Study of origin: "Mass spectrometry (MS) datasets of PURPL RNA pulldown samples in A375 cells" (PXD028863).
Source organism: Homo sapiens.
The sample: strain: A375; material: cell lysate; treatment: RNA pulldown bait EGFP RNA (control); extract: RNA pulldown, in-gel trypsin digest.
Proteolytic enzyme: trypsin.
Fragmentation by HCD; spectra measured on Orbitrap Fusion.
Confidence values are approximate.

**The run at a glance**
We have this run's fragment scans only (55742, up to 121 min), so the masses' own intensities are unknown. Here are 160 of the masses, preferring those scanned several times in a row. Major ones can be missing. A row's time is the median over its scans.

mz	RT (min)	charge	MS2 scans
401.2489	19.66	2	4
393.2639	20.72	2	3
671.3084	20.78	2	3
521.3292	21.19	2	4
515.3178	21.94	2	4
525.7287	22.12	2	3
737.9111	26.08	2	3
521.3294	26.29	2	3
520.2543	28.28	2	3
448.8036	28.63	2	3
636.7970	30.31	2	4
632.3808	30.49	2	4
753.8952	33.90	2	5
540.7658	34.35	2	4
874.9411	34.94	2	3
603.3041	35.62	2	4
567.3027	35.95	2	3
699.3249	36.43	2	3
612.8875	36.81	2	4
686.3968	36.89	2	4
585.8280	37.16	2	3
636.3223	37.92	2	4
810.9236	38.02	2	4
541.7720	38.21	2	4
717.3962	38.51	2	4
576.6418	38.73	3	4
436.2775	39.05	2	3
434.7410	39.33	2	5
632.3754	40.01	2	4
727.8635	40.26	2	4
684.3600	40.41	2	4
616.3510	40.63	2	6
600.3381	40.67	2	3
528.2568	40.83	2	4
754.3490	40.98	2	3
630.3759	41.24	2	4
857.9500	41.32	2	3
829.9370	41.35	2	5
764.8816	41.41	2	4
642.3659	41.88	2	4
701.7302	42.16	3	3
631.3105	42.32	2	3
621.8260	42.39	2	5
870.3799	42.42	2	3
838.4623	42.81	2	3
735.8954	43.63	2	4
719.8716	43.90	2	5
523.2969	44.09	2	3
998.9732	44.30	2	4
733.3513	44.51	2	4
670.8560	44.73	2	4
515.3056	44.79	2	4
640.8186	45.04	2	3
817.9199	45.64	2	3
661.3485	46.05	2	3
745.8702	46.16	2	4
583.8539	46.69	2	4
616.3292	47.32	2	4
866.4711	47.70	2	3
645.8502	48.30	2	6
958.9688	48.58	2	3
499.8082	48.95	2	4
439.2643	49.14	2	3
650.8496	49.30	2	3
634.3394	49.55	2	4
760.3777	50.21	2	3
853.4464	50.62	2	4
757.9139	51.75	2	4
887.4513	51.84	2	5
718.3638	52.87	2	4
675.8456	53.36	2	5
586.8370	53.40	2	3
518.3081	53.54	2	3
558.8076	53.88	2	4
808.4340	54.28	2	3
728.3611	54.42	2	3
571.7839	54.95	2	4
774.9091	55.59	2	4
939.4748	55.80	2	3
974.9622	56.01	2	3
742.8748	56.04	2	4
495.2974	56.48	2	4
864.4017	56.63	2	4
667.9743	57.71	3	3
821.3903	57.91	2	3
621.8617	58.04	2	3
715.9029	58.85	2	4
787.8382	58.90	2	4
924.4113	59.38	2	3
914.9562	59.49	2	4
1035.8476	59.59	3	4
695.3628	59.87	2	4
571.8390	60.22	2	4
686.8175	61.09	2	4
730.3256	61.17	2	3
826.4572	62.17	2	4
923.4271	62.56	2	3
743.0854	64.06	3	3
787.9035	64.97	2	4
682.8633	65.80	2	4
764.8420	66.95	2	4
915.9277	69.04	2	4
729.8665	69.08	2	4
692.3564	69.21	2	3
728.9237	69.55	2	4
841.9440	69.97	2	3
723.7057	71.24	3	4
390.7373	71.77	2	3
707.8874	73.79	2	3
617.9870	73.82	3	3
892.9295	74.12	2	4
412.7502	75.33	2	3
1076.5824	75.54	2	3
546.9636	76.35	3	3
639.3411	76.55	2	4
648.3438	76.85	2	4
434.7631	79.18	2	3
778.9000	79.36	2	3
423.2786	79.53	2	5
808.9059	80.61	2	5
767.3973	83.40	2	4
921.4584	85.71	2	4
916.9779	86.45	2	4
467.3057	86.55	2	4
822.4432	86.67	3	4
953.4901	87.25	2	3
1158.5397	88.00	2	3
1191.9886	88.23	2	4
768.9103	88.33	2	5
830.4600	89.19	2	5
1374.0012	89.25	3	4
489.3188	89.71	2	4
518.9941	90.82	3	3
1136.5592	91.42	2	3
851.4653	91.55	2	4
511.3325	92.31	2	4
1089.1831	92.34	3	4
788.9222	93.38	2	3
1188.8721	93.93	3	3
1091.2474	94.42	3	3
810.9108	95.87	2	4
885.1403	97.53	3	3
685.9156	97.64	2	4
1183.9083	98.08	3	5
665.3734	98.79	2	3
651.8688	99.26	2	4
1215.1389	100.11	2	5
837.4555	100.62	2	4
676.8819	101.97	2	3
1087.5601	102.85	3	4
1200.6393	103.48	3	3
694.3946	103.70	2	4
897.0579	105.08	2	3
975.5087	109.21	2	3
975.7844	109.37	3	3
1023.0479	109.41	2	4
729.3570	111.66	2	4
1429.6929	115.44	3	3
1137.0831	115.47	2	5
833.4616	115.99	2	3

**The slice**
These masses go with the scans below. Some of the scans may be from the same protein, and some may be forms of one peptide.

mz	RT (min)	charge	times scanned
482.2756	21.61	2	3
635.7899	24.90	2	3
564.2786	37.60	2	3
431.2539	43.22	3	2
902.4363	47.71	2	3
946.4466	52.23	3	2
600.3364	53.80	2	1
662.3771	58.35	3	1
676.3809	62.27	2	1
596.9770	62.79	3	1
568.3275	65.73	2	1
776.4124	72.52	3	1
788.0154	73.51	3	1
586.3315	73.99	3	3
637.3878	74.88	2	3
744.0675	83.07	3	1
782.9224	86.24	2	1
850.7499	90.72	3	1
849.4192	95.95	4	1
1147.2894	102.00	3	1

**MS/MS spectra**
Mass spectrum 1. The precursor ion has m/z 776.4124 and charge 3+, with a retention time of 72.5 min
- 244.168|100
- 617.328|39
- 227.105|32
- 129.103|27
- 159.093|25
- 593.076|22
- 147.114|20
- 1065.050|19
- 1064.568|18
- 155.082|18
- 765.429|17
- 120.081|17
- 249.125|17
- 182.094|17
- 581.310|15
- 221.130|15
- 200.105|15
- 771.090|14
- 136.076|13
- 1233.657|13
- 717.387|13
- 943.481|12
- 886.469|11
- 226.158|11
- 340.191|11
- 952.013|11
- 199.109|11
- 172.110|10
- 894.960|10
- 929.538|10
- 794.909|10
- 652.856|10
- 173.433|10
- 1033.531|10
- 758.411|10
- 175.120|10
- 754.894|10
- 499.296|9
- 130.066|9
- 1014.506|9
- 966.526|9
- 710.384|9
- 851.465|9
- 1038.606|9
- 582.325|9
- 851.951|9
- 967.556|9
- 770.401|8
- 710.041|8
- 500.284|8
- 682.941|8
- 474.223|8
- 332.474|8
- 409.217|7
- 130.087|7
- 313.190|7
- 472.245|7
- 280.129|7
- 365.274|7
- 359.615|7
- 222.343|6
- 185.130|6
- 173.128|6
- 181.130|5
Fragment ions:
y1-H2O 129.103
y1-NH3 130.087
y1 147.114
a2 172.110
b2-H2O 182.094
b2 200.105
y2-H2O 226.158
y2 244.168
b3-NH3 280.129
internal PEL 340.191
internal TKED 474.223
y19+++ 710.041
y6 717.387
parent-H2O+++ 770.401
y14++ 794.909
y15++ 851.465
y16-NH3++ 886.469
y16++ 894.960
y8 929.538
b19-H2O++ 1033.531
y19++ 1064.568
Call: QAPELSLSSQDLELVTKEDPK
Conf.: high, 90%

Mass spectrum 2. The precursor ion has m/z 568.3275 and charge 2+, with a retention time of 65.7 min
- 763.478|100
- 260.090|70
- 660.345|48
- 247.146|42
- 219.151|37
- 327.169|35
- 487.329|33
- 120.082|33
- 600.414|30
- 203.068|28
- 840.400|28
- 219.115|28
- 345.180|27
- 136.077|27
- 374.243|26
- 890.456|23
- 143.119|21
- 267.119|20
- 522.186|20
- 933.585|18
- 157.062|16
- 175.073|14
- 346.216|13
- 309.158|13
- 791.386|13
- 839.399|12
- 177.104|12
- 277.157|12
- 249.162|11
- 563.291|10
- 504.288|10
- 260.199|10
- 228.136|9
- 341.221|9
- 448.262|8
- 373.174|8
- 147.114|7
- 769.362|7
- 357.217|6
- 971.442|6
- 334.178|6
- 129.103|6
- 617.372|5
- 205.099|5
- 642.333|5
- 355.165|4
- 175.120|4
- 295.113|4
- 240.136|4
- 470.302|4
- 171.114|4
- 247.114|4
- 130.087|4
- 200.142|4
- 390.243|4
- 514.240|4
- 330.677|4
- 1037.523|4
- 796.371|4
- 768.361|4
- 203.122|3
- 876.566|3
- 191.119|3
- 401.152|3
Fragment ions:
y1-H2O 129.103
y1-NH3 130.087
imm Y 136.077
y1 147.114
a2 175.073
b2 203.068
b3 260.090
y2 260.199
internal GIY 334.178
internal IIN 341.221
a4 345.180
b4-H2O 355.165
y3-NH3 357.217
b4 373.174
y3 374.243
internal IYI 390.243
y4-NH3 470.302
y4 487.329
internal YIIN 504.288
y5 600.414
y6 763.478
y7 876.566
y8 933.585
Call: SDGIYIINLK
Conf.: very high, 99%

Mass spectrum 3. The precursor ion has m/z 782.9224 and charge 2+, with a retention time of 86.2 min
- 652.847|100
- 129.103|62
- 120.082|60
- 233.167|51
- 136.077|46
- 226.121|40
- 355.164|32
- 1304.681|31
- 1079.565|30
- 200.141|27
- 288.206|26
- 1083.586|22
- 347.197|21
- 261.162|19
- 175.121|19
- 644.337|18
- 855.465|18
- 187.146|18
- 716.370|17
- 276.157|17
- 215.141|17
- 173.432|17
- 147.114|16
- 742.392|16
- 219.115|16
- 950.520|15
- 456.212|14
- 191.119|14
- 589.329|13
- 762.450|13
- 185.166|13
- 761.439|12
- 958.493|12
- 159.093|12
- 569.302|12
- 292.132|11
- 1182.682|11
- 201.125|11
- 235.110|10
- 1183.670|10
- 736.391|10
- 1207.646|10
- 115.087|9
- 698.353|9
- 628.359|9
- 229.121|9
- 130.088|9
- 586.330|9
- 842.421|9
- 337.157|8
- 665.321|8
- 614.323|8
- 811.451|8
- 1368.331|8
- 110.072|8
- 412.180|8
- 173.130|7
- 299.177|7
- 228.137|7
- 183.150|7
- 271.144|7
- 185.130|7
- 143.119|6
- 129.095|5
Fragment ions:
imm F 120.082
a2 233.167
b2 261.162
y2 276.157
y3 347.197
internal PQE 355.164
internal PQET 456.212
y5 589.329
y11-NH3++ 644.337
y11++ 652.847
b6-H2O 698.353
b6 716.370
y6 736.391
b7-H2O 811.451
y8 950.520
b8-H2O 958.493
y9 1079.565
y10 1207.646
y11 1304.681
Call: LFPQETLFLEAKE
Conf.: very high, 99%

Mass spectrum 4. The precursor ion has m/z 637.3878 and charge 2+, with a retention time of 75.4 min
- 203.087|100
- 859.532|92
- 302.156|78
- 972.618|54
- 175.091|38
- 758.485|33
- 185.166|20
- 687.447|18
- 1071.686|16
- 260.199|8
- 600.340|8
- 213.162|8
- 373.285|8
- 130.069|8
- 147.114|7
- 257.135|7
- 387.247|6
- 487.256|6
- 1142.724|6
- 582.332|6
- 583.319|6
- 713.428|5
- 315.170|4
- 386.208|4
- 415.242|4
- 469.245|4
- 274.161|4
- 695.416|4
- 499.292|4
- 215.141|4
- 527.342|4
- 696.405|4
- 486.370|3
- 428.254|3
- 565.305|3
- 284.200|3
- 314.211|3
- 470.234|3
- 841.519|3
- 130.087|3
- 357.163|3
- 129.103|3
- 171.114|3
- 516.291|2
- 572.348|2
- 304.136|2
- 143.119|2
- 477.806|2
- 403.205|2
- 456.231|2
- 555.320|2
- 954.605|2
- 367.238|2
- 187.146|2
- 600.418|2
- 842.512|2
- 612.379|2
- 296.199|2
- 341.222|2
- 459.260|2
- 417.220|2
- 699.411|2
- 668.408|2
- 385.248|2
Fragment ions:
y1-H2O 129.103
y1-NH3 130.087
y1 147.114
a2 175.091
b2 203.087
y2 260.199
internal AVL 284.200
b3 304.136
b4 403.205
b5-H2O 456.231
y10-H2O++ 527.342
y10 1071.686
y11 1142.724
Call: MATVAELKAVLK
Conf.: high, 95%

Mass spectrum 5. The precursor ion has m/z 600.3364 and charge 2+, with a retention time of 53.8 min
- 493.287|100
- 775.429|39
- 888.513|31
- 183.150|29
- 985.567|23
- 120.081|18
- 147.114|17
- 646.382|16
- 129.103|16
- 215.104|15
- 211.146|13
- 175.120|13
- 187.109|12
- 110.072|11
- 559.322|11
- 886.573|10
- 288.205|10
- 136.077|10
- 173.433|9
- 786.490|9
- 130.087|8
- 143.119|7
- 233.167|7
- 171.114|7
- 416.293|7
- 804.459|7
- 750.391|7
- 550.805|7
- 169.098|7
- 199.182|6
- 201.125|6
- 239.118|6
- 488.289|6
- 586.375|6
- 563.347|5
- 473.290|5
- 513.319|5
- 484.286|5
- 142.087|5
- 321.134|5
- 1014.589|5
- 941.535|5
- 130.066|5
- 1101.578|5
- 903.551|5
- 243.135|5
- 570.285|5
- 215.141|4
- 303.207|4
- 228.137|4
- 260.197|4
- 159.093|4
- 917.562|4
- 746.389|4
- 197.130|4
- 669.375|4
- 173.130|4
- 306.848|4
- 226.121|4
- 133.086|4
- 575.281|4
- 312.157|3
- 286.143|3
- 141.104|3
Fragment ions:
y1-H2O 129.103
y1-NH3 130.087
internal LG-CO 143.119
y1 147.114
internal LG 171.114
internal PL-CO 183.150
a2 187.109
internal PL 211.146
b2 215.104
internal LE-CO 215.141
internal LE 243.135
y3 303.207
b3 312.157
y4 416.293
y9-H2O++ 484.286
y9++ 493.287
y10++ 550.805
internal PLETE 570.285
y6 646.382
y7 775.429
y8 888.513
y9 985.567
Call: VDPLETELGVK
Conf.: very high, 99%

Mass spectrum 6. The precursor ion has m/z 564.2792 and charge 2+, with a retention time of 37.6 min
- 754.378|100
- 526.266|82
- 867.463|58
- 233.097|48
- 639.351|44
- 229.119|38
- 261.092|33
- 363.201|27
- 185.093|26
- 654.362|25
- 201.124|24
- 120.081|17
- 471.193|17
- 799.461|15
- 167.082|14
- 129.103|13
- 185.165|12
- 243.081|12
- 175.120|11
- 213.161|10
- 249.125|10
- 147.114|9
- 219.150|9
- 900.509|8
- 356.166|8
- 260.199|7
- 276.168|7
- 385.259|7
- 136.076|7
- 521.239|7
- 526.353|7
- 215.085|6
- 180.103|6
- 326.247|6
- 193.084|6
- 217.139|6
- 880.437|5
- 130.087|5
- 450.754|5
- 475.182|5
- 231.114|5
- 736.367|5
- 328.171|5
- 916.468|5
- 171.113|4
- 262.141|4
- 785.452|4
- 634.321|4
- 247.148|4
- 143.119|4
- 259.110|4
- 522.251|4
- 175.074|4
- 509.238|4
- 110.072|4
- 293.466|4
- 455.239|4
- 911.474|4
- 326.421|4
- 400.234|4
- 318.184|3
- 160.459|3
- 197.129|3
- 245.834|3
Fragment ions:
imm Y 136.076
y1 175.120
internal ID-CO 201.124
internal ID 229.119
a2 233.097
b2-H2O 243.081
b2 261.092
y2 276.168
b3-H2O 356.166
y3 363.201
b4-H2O 471.193
y4-NH3 509.238
y4 526.266
y5 639.351
y6-H2O 736.367
y6 754.378
y7 867.463
Call: EMIDIYSTR
Conf.: very high, 99%

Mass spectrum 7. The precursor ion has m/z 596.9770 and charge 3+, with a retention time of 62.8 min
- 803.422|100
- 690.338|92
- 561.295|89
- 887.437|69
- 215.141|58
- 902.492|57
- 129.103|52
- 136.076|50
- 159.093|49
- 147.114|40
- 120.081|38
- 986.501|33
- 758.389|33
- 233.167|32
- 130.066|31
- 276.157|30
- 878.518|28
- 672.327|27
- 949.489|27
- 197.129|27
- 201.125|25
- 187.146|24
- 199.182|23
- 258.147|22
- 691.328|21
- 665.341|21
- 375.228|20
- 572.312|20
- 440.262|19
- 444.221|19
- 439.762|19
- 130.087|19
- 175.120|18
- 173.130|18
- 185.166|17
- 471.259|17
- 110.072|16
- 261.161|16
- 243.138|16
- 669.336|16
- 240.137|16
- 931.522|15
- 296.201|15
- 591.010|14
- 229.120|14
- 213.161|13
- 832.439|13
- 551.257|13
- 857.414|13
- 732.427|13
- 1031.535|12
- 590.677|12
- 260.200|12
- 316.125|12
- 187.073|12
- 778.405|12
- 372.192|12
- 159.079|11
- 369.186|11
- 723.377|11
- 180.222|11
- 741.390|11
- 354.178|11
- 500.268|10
Fragment ions:
y1-H2O 129.103
y1-NH3 130.087
y1 147.114
internal EG-CO 159.079
imm W 159.093
internal VT-CO 173.130
internal VL-CO 185.166
internal EG 187.073
internal VT 201.125
internal VL 213.161
internal LE-CO 215.141
internal EV 229.120
internal LE 243.138
y2-H2O 258.147
y2 276.157
b3-H2O 354.178
b3 372.192
y3 375.228
b7++ 444.221
b4 471.259
y5 561.295
b5 572.312
y6-H2O 672.327
y6 690.338
b6 758.389
y7 803.422
b7 887.437
y8 902.492
b8 986.501
y9 1031.535
Call: NKEVTWEVLEGEVEK
Conf.: very high, 99%

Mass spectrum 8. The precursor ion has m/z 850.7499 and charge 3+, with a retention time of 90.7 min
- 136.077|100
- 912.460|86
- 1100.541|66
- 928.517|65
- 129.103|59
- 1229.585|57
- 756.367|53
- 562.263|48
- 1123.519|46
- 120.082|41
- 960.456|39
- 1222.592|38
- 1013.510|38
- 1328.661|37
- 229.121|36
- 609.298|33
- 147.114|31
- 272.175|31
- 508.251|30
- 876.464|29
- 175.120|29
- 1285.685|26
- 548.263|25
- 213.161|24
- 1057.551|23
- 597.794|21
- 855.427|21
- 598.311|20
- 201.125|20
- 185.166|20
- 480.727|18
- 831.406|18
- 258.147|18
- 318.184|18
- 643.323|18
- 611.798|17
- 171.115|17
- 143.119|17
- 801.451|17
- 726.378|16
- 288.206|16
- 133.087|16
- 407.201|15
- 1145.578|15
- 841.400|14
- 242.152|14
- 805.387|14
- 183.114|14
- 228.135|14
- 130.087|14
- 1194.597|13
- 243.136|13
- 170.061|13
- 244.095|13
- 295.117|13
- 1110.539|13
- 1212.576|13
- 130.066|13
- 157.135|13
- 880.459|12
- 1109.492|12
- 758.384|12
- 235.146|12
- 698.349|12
Fragment ions:
imm F 120.082
y1-H2O 129.103
y1-NH3 130.087
imm Y 136.077
y1 147.114
internal VE-CO 201.125
internal VE 229.121
internal GDA 244.095
y2-H2O 258.147
y3 407.201
b9++ 480.727
y4 508.251
b10++ 562.263
y5 609.298
b11++ 611.798
y6 756.367
b8 831.406
y8 912.460
b9 960.456
y9 1013.510
y10 1100.541
b10 1123.519
a11 1194.597
b11 1222.592
y11 1229.585
y12 1328.661
Call: IKW[Dioxidation]GDAGAEYVVESTGVFTTMEK
Conf.: moderate, 80%

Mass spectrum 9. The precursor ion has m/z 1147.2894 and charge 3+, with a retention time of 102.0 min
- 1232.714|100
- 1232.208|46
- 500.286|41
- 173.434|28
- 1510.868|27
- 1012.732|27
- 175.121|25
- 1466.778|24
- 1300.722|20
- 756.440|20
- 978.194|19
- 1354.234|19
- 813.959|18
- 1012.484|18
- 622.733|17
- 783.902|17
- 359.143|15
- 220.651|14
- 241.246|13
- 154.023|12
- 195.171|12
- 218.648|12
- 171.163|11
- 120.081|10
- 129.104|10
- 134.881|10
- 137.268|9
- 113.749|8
Fragment ions:
imm F 120.081
y1 175.121
y4 500.286
y23++ 1232.208
y23++ 13C 1232.714
y12 1300.722
y14 1510.868
Call: YSVTGPGADQPPTGIFIINPISGQLSVTKPLDR picked at isotope +1
Conf.: very low, 20%
Could also be: YSVTGPGADQ[Deamidated]PPTGIFIINPISGQLSVTKPLDR (very low, 20%); YSVTGPGADQPPTGIFIIN[Deamidated]PISGQLSVTKPLDR (very low, 10%)

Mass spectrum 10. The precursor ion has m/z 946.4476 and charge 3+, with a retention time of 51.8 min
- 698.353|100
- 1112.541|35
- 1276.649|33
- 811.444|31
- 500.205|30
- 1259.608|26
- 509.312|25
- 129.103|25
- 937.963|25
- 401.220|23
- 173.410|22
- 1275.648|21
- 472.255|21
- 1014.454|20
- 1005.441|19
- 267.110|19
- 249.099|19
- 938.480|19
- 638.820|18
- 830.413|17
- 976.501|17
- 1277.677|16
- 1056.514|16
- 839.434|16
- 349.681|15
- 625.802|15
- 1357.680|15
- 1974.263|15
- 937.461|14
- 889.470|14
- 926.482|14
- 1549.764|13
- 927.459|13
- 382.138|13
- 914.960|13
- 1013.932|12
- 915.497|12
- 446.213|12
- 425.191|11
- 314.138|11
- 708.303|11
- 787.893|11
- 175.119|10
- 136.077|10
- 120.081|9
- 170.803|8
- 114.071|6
Fragment ions:
imm F 120.081
imm Y 136.077
y1 175.119
b2-H2O 249.099
b2 267.110
y6++ 349.681
b3 382.138
y3 401.220
y4 472.255
y6 698.353
y7 811.444
y8 926.482
b17-NH3++ 1005.441
b17++ 1013.932
y10 1112.541
y11 1259.608
Call: EHDVKKEDGTFYEFGEDIPEAPER
Conf.: high, 90%

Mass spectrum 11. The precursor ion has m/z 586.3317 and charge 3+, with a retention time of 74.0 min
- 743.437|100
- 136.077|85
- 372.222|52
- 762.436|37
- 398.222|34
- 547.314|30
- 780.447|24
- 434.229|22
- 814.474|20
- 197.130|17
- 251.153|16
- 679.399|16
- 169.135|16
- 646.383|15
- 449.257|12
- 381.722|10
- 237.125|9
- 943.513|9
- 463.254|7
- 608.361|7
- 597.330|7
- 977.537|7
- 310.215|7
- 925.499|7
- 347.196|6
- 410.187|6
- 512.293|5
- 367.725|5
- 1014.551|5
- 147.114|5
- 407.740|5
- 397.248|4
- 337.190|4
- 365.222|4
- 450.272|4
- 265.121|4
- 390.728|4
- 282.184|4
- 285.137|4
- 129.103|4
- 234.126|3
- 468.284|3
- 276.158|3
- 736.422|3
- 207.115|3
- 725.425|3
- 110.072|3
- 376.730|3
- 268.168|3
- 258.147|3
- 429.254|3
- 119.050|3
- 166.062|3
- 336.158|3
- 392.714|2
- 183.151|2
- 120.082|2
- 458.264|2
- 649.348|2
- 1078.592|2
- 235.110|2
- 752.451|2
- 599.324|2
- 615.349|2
Fragment ions:
imm H 110.072
imm F 120.082
y1-H2O 129.103
imm Y 136.077
y1 147.114
internal PV-CO 169.135
internal PV 197.130
internal YA-CO 207.115
internal YA 235.110
internal TY-CO 237.125
b2 251.153
y2-H2O 258.147
internal TY 265.121
internal APV 268.168
y2 276.158
internal PLA 282.184
internal HF 285.137
internal PVI 310.215
internal ATY 336.158
y3 347.196
y7++ 372.222
b7-H2O++ 381.722
b7++ 390.728
internal PVIS 397.248
b3 398.222
y8++ 407.740
internal FPLA 429.254
y4 434.229
b8-H2O++ 463.254
internal PVISA 468.284
y5 547.314
internal PVISAE 597.330
b5 608.361
y6 646.383
b6 679.399
y7-H2O 725.425
y7 743.437
a7 752.451
b7-H2O 762.436
b7 780.447
y8 814.474
b8-H2O 925.499
b8 943.513
y9 977.537
b9 1014.551
y10 1078.592
Call: IHFPLATYAPVISAEK
Conf.: very high, 99%

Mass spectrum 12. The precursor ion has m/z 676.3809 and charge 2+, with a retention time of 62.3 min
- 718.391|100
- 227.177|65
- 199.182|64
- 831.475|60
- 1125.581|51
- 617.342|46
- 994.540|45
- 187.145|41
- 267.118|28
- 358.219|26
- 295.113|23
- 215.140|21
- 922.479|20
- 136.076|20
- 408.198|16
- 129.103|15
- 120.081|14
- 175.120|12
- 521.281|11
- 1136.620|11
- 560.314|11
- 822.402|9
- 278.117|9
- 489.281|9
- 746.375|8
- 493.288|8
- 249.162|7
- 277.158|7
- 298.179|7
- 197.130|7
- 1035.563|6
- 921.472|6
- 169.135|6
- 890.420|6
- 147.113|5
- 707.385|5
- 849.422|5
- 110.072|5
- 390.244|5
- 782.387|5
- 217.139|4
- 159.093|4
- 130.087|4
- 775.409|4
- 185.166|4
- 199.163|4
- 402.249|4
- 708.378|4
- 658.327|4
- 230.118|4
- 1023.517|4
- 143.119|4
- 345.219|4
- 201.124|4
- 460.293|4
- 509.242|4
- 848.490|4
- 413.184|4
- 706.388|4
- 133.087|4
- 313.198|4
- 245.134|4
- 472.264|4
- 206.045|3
Fragment ions:
imm Y 136.076
y1 175.120
a2 187.145
b2-H2O 197.130
b2 215.140
y5 489.281
y6 560.314
y7 617.342
y8 718.391
y11 1136.620
Call: TLVRYTGAGLSGR picked at isotope +1
Conf.: high, 90%

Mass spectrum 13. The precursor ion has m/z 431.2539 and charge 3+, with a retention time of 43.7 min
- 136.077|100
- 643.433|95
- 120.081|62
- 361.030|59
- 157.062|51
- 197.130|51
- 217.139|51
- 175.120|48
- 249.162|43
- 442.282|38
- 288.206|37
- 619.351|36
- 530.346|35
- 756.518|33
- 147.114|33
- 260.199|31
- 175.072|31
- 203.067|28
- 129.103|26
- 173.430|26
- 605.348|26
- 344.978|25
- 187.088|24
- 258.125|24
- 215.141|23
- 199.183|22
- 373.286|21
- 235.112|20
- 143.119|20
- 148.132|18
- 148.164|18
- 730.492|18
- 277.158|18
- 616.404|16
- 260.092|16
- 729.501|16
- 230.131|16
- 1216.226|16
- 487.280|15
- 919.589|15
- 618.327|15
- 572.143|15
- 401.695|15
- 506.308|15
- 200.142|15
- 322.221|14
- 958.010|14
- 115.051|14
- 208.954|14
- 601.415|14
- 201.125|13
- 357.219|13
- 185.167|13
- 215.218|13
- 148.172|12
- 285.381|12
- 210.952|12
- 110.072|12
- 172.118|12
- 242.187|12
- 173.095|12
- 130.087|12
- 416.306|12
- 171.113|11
Relative to scan 2, this peptide measures about 156.10 Da heavier. Shared peaks include scan 2's b2 and b3. Shifted by that mass: scan 2's y2 to 416.306 (y3 here), y3 to 530.346 (y4 here), y4 to 643.433 (y5 here), y5 to 756.518 (y6 here), y6 to 919.589 (y7 here).
Fragment ions:
imm Y 136.077
a2 175.072
y1 175.120
y3-NH3++ 200.142
b2 203.067
b3 260.092
y5++ 322.221
y3 416.306
y4 530.346
y5 643.433
y6 756.518
y7 919.589
Call: SDGIYIINLKR
Conf.: very high, 98%

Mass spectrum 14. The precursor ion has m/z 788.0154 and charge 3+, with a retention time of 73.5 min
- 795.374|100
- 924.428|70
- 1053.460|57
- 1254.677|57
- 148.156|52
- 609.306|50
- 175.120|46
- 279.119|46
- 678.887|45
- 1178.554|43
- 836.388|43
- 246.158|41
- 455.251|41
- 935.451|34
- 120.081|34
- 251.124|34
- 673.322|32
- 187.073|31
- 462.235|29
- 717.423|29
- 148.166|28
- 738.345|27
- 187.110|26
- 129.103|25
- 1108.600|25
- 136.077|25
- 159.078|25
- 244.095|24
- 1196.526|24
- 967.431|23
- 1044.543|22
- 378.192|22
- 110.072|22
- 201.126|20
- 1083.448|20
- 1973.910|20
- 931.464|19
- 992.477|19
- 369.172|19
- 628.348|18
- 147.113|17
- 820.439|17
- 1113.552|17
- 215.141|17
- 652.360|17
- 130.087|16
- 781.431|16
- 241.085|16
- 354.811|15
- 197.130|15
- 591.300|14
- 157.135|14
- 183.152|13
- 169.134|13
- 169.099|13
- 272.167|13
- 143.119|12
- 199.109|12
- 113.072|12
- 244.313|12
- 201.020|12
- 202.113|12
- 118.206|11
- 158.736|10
Fragment ions:
imm H 110.072
imm F 120.081
imm Y 136.077
y1 175.120
internal GEG 244.095
y2 246.158
b4 455.251
y4 462.235
y5-H2O 591.300
y5 609.306
b5 673.322
y6 738.345
y7 795.374
b6 836.388
y8 924.428
b7 935.451
b8 992.477
y9 1053.460
b10 1178.554
Call: AFVHW[Dioxidation]YVGEGMEEGEFSEAR
Conf.: high, 90%

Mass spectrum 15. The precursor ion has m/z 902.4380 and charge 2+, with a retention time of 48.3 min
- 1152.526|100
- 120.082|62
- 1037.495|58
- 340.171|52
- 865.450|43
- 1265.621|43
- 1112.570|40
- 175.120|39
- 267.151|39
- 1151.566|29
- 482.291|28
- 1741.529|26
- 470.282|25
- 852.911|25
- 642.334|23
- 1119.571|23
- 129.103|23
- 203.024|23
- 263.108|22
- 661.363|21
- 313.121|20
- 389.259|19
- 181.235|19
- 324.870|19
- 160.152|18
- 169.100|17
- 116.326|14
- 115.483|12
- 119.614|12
Fragment ions:
imm F 120.082
y1 175.120
b9 1037.495
b10 1152.526
Call: SQM[Oxidation]KGAFDRDAEYIR picked at isotope +1
Conf.: low, 40%

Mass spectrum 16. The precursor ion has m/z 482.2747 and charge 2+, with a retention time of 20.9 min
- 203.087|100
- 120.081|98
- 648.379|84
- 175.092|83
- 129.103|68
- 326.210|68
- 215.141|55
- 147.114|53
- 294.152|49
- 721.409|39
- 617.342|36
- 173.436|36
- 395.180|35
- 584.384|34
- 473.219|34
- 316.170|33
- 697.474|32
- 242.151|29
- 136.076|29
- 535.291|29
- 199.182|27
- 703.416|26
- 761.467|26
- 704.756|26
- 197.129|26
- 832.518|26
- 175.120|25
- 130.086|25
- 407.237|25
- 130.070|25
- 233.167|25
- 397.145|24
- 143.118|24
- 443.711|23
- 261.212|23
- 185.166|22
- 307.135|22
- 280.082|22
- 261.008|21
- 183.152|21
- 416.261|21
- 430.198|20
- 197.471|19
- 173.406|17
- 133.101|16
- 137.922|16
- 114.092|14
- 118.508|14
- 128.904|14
Fragment ions:
y1-H2O 129.103
y1-NH3 130.086
y1 147.114
a2 175.092
b2 203.087
y2 294.152
b3 316.170
y3 407.237
y4 535.291
y5-CH4SO 584.384
y5 648.379
y6 761.467
Call: MAILQIM[Oxidation]K
Conf.: very high, 99%

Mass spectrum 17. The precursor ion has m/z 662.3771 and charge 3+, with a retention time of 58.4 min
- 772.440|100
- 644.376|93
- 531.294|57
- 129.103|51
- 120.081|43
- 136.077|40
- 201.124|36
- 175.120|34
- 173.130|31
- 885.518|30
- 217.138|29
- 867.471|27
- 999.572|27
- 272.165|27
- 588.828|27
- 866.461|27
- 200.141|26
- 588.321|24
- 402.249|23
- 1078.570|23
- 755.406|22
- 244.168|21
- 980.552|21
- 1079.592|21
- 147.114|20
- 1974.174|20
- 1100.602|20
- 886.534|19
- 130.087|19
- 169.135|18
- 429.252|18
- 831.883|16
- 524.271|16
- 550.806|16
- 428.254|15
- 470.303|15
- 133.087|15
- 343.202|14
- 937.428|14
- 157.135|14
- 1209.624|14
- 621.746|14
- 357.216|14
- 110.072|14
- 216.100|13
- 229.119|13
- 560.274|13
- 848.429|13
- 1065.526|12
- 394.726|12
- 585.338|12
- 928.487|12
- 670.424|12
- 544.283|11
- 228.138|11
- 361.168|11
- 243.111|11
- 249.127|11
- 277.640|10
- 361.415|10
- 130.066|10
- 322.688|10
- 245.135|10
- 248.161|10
Fragment ions:
y1 175.120
a2 201.124
b2 229.119
y5++ 322.688
b3 357.216
y3 402.249
b4 470.303
y4 531.294
b10++ 550.806
y5 644.376
b6 670.424
y6-NH3 755.406
y6 772.440
y7 885.518
y8 999.572
b10 1100.602
Call: LDKLTVTSQNLQLENLR
Conf.: very high, 99%

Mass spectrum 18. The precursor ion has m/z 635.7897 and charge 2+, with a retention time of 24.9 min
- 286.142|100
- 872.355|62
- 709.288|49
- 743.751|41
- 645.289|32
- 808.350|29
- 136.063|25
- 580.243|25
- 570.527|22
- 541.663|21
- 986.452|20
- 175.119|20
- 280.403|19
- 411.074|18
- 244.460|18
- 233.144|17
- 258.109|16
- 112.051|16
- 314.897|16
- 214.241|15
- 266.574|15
Fragment ions:
y1 175.119
b3 286.142
y4 580.243
y5-CH4SO 645.289
y5 709.288
y6-CH4SO 808.350
y6 872.355
Call: LGDLYEEEM[Oxidation]R
Conf.: very high, 99%

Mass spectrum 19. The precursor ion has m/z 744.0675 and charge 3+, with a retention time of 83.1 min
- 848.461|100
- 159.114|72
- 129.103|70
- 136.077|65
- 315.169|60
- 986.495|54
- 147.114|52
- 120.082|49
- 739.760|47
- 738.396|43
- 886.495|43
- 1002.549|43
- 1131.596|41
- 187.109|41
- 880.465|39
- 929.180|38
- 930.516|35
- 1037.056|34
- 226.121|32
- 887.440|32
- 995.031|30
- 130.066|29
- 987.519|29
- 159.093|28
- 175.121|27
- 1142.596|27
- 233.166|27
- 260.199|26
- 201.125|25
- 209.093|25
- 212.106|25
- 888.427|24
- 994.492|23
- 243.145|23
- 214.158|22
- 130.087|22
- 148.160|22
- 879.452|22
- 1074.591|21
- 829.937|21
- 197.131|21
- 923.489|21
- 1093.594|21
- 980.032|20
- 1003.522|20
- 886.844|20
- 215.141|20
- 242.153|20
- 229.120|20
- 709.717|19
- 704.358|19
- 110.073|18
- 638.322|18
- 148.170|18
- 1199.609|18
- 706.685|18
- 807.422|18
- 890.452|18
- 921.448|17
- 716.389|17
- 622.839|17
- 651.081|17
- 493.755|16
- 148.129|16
Against scan 7, this peptide measures about 441.27 Da heavier. The peaks in common include scan 7's b7, b8 and y1. Shifted by that mass: scan 7's y5 to 1002.549 (y9 here), y6 to 1131.596 (y10 here).
Fragment ions:
y1-H2O 129.103
y1-NH3 130.087
y1 147.114
imm W 159.093
b2-NH3 226.121
b2 243.145
y2 260.199
b8++ 493.755
y11++ 622.839
parent-NH3+++ 738.396
y14++ 829.937
y15++ 880.465
b7 887.440
b8 986.495
y9 1002.549
y10 1131.596
Call: NKEVTWEVLEGEVEKEALK
Conf.: very high, 99%

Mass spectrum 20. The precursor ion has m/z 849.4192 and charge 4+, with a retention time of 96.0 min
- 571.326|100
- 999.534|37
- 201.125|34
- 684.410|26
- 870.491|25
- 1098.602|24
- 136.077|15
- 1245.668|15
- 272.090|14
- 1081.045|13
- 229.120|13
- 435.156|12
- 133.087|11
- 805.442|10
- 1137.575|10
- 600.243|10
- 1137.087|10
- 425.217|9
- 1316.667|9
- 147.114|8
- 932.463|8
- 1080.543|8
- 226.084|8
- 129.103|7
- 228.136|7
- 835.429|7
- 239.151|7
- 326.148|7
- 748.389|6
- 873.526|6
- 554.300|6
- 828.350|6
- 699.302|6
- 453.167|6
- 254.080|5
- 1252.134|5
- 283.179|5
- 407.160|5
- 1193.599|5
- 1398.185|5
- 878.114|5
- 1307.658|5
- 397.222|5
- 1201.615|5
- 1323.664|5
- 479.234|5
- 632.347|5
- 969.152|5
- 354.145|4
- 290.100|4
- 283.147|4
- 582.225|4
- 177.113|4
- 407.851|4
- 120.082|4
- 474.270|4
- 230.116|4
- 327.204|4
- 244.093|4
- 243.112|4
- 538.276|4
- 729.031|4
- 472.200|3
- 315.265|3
Fragment ions: no assignments
Call: none found

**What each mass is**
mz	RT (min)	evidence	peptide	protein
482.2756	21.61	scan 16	MAILQIM[Oxidation]K	TRIM28
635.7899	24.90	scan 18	LGDLYEEEM[Oxidation]R	VIM
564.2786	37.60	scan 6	EMIDIYSTR	PSMD3
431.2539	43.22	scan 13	SDGIYIINLKR	RPSA (or a close relative)
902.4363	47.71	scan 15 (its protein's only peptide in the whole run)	SQM[Oxidation]KGAFDRDAEYIR picked at isotope +1 (only a guess)	DSEL, if the peptide is right (rests on one peptide)
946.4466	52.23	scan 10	EHDVKKEDGTFYEFGEDIPEAPER	NARS1
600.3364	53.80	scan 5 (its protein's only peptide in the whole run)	VDPLETELGVK	UBE3A (rests on one peptide)
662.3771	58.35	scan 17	LDKLTVTSQNLQLENLR	CD74
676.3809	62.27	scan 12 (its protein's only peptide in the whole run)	TLVRYTGAGLSGR picked at isotope +1	CSTF1 (rests on one peptide)
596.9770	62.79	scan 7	NKEVTWEVLEGEVEK	SSB
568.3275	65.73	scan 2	SDGIYIINLK	RPSA (or a close relative)
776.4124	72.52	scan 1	QAPELSLSSQDLELVTKEDPK	DFFA
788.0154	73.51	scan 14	AFVHW[Dioxidation]YVGEGMEEGEFSEAR	TUBA1B (or a close relative)
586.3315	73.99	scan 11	IHFPLATYAPVISAEK	TUBA1B (or a close relative)
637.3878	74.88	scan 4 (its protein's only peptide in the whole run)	MATVAELKAVLK	CEP20 (rests on one peptide)
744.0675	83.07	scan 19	NKEVTWEVLEGEVEKEALK	SSB
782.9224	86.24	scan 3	LFPQETLFLEAKE	FAF1
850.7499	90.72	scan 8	IKW[Dioxidation]GDAGAEYVVESTGVFTTMEK (uncertain)	GAPDH, if the peptide is right
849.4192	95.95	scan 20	unassigned	-
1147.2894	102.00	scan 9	YSVTGPGADQPPTGIFIINPISGQLSVTKPLDR picked at isotope +1 (only a guess)	CDH2, if the peptide is right

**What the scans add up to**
- Scans 2 and 13: 2 peptides of Small ribosomal subunit protein uS2 (RPSA, P08865). These scans cover residues 43-53 of its 295 residues. Each could also come from a close relative.
- Scans 7 and 19: 2 peptides of Lupus La protein (SSB, P05455). These scans cover residues 298-316 of its 408 residues.
- Scans 11 and 14: 2 peptides of Tubulin alpha-1B chain (TUBA1B, P68363). These scans cover residues 265-280 and 403-422 of its 451 residues. Each could also come from a close relative.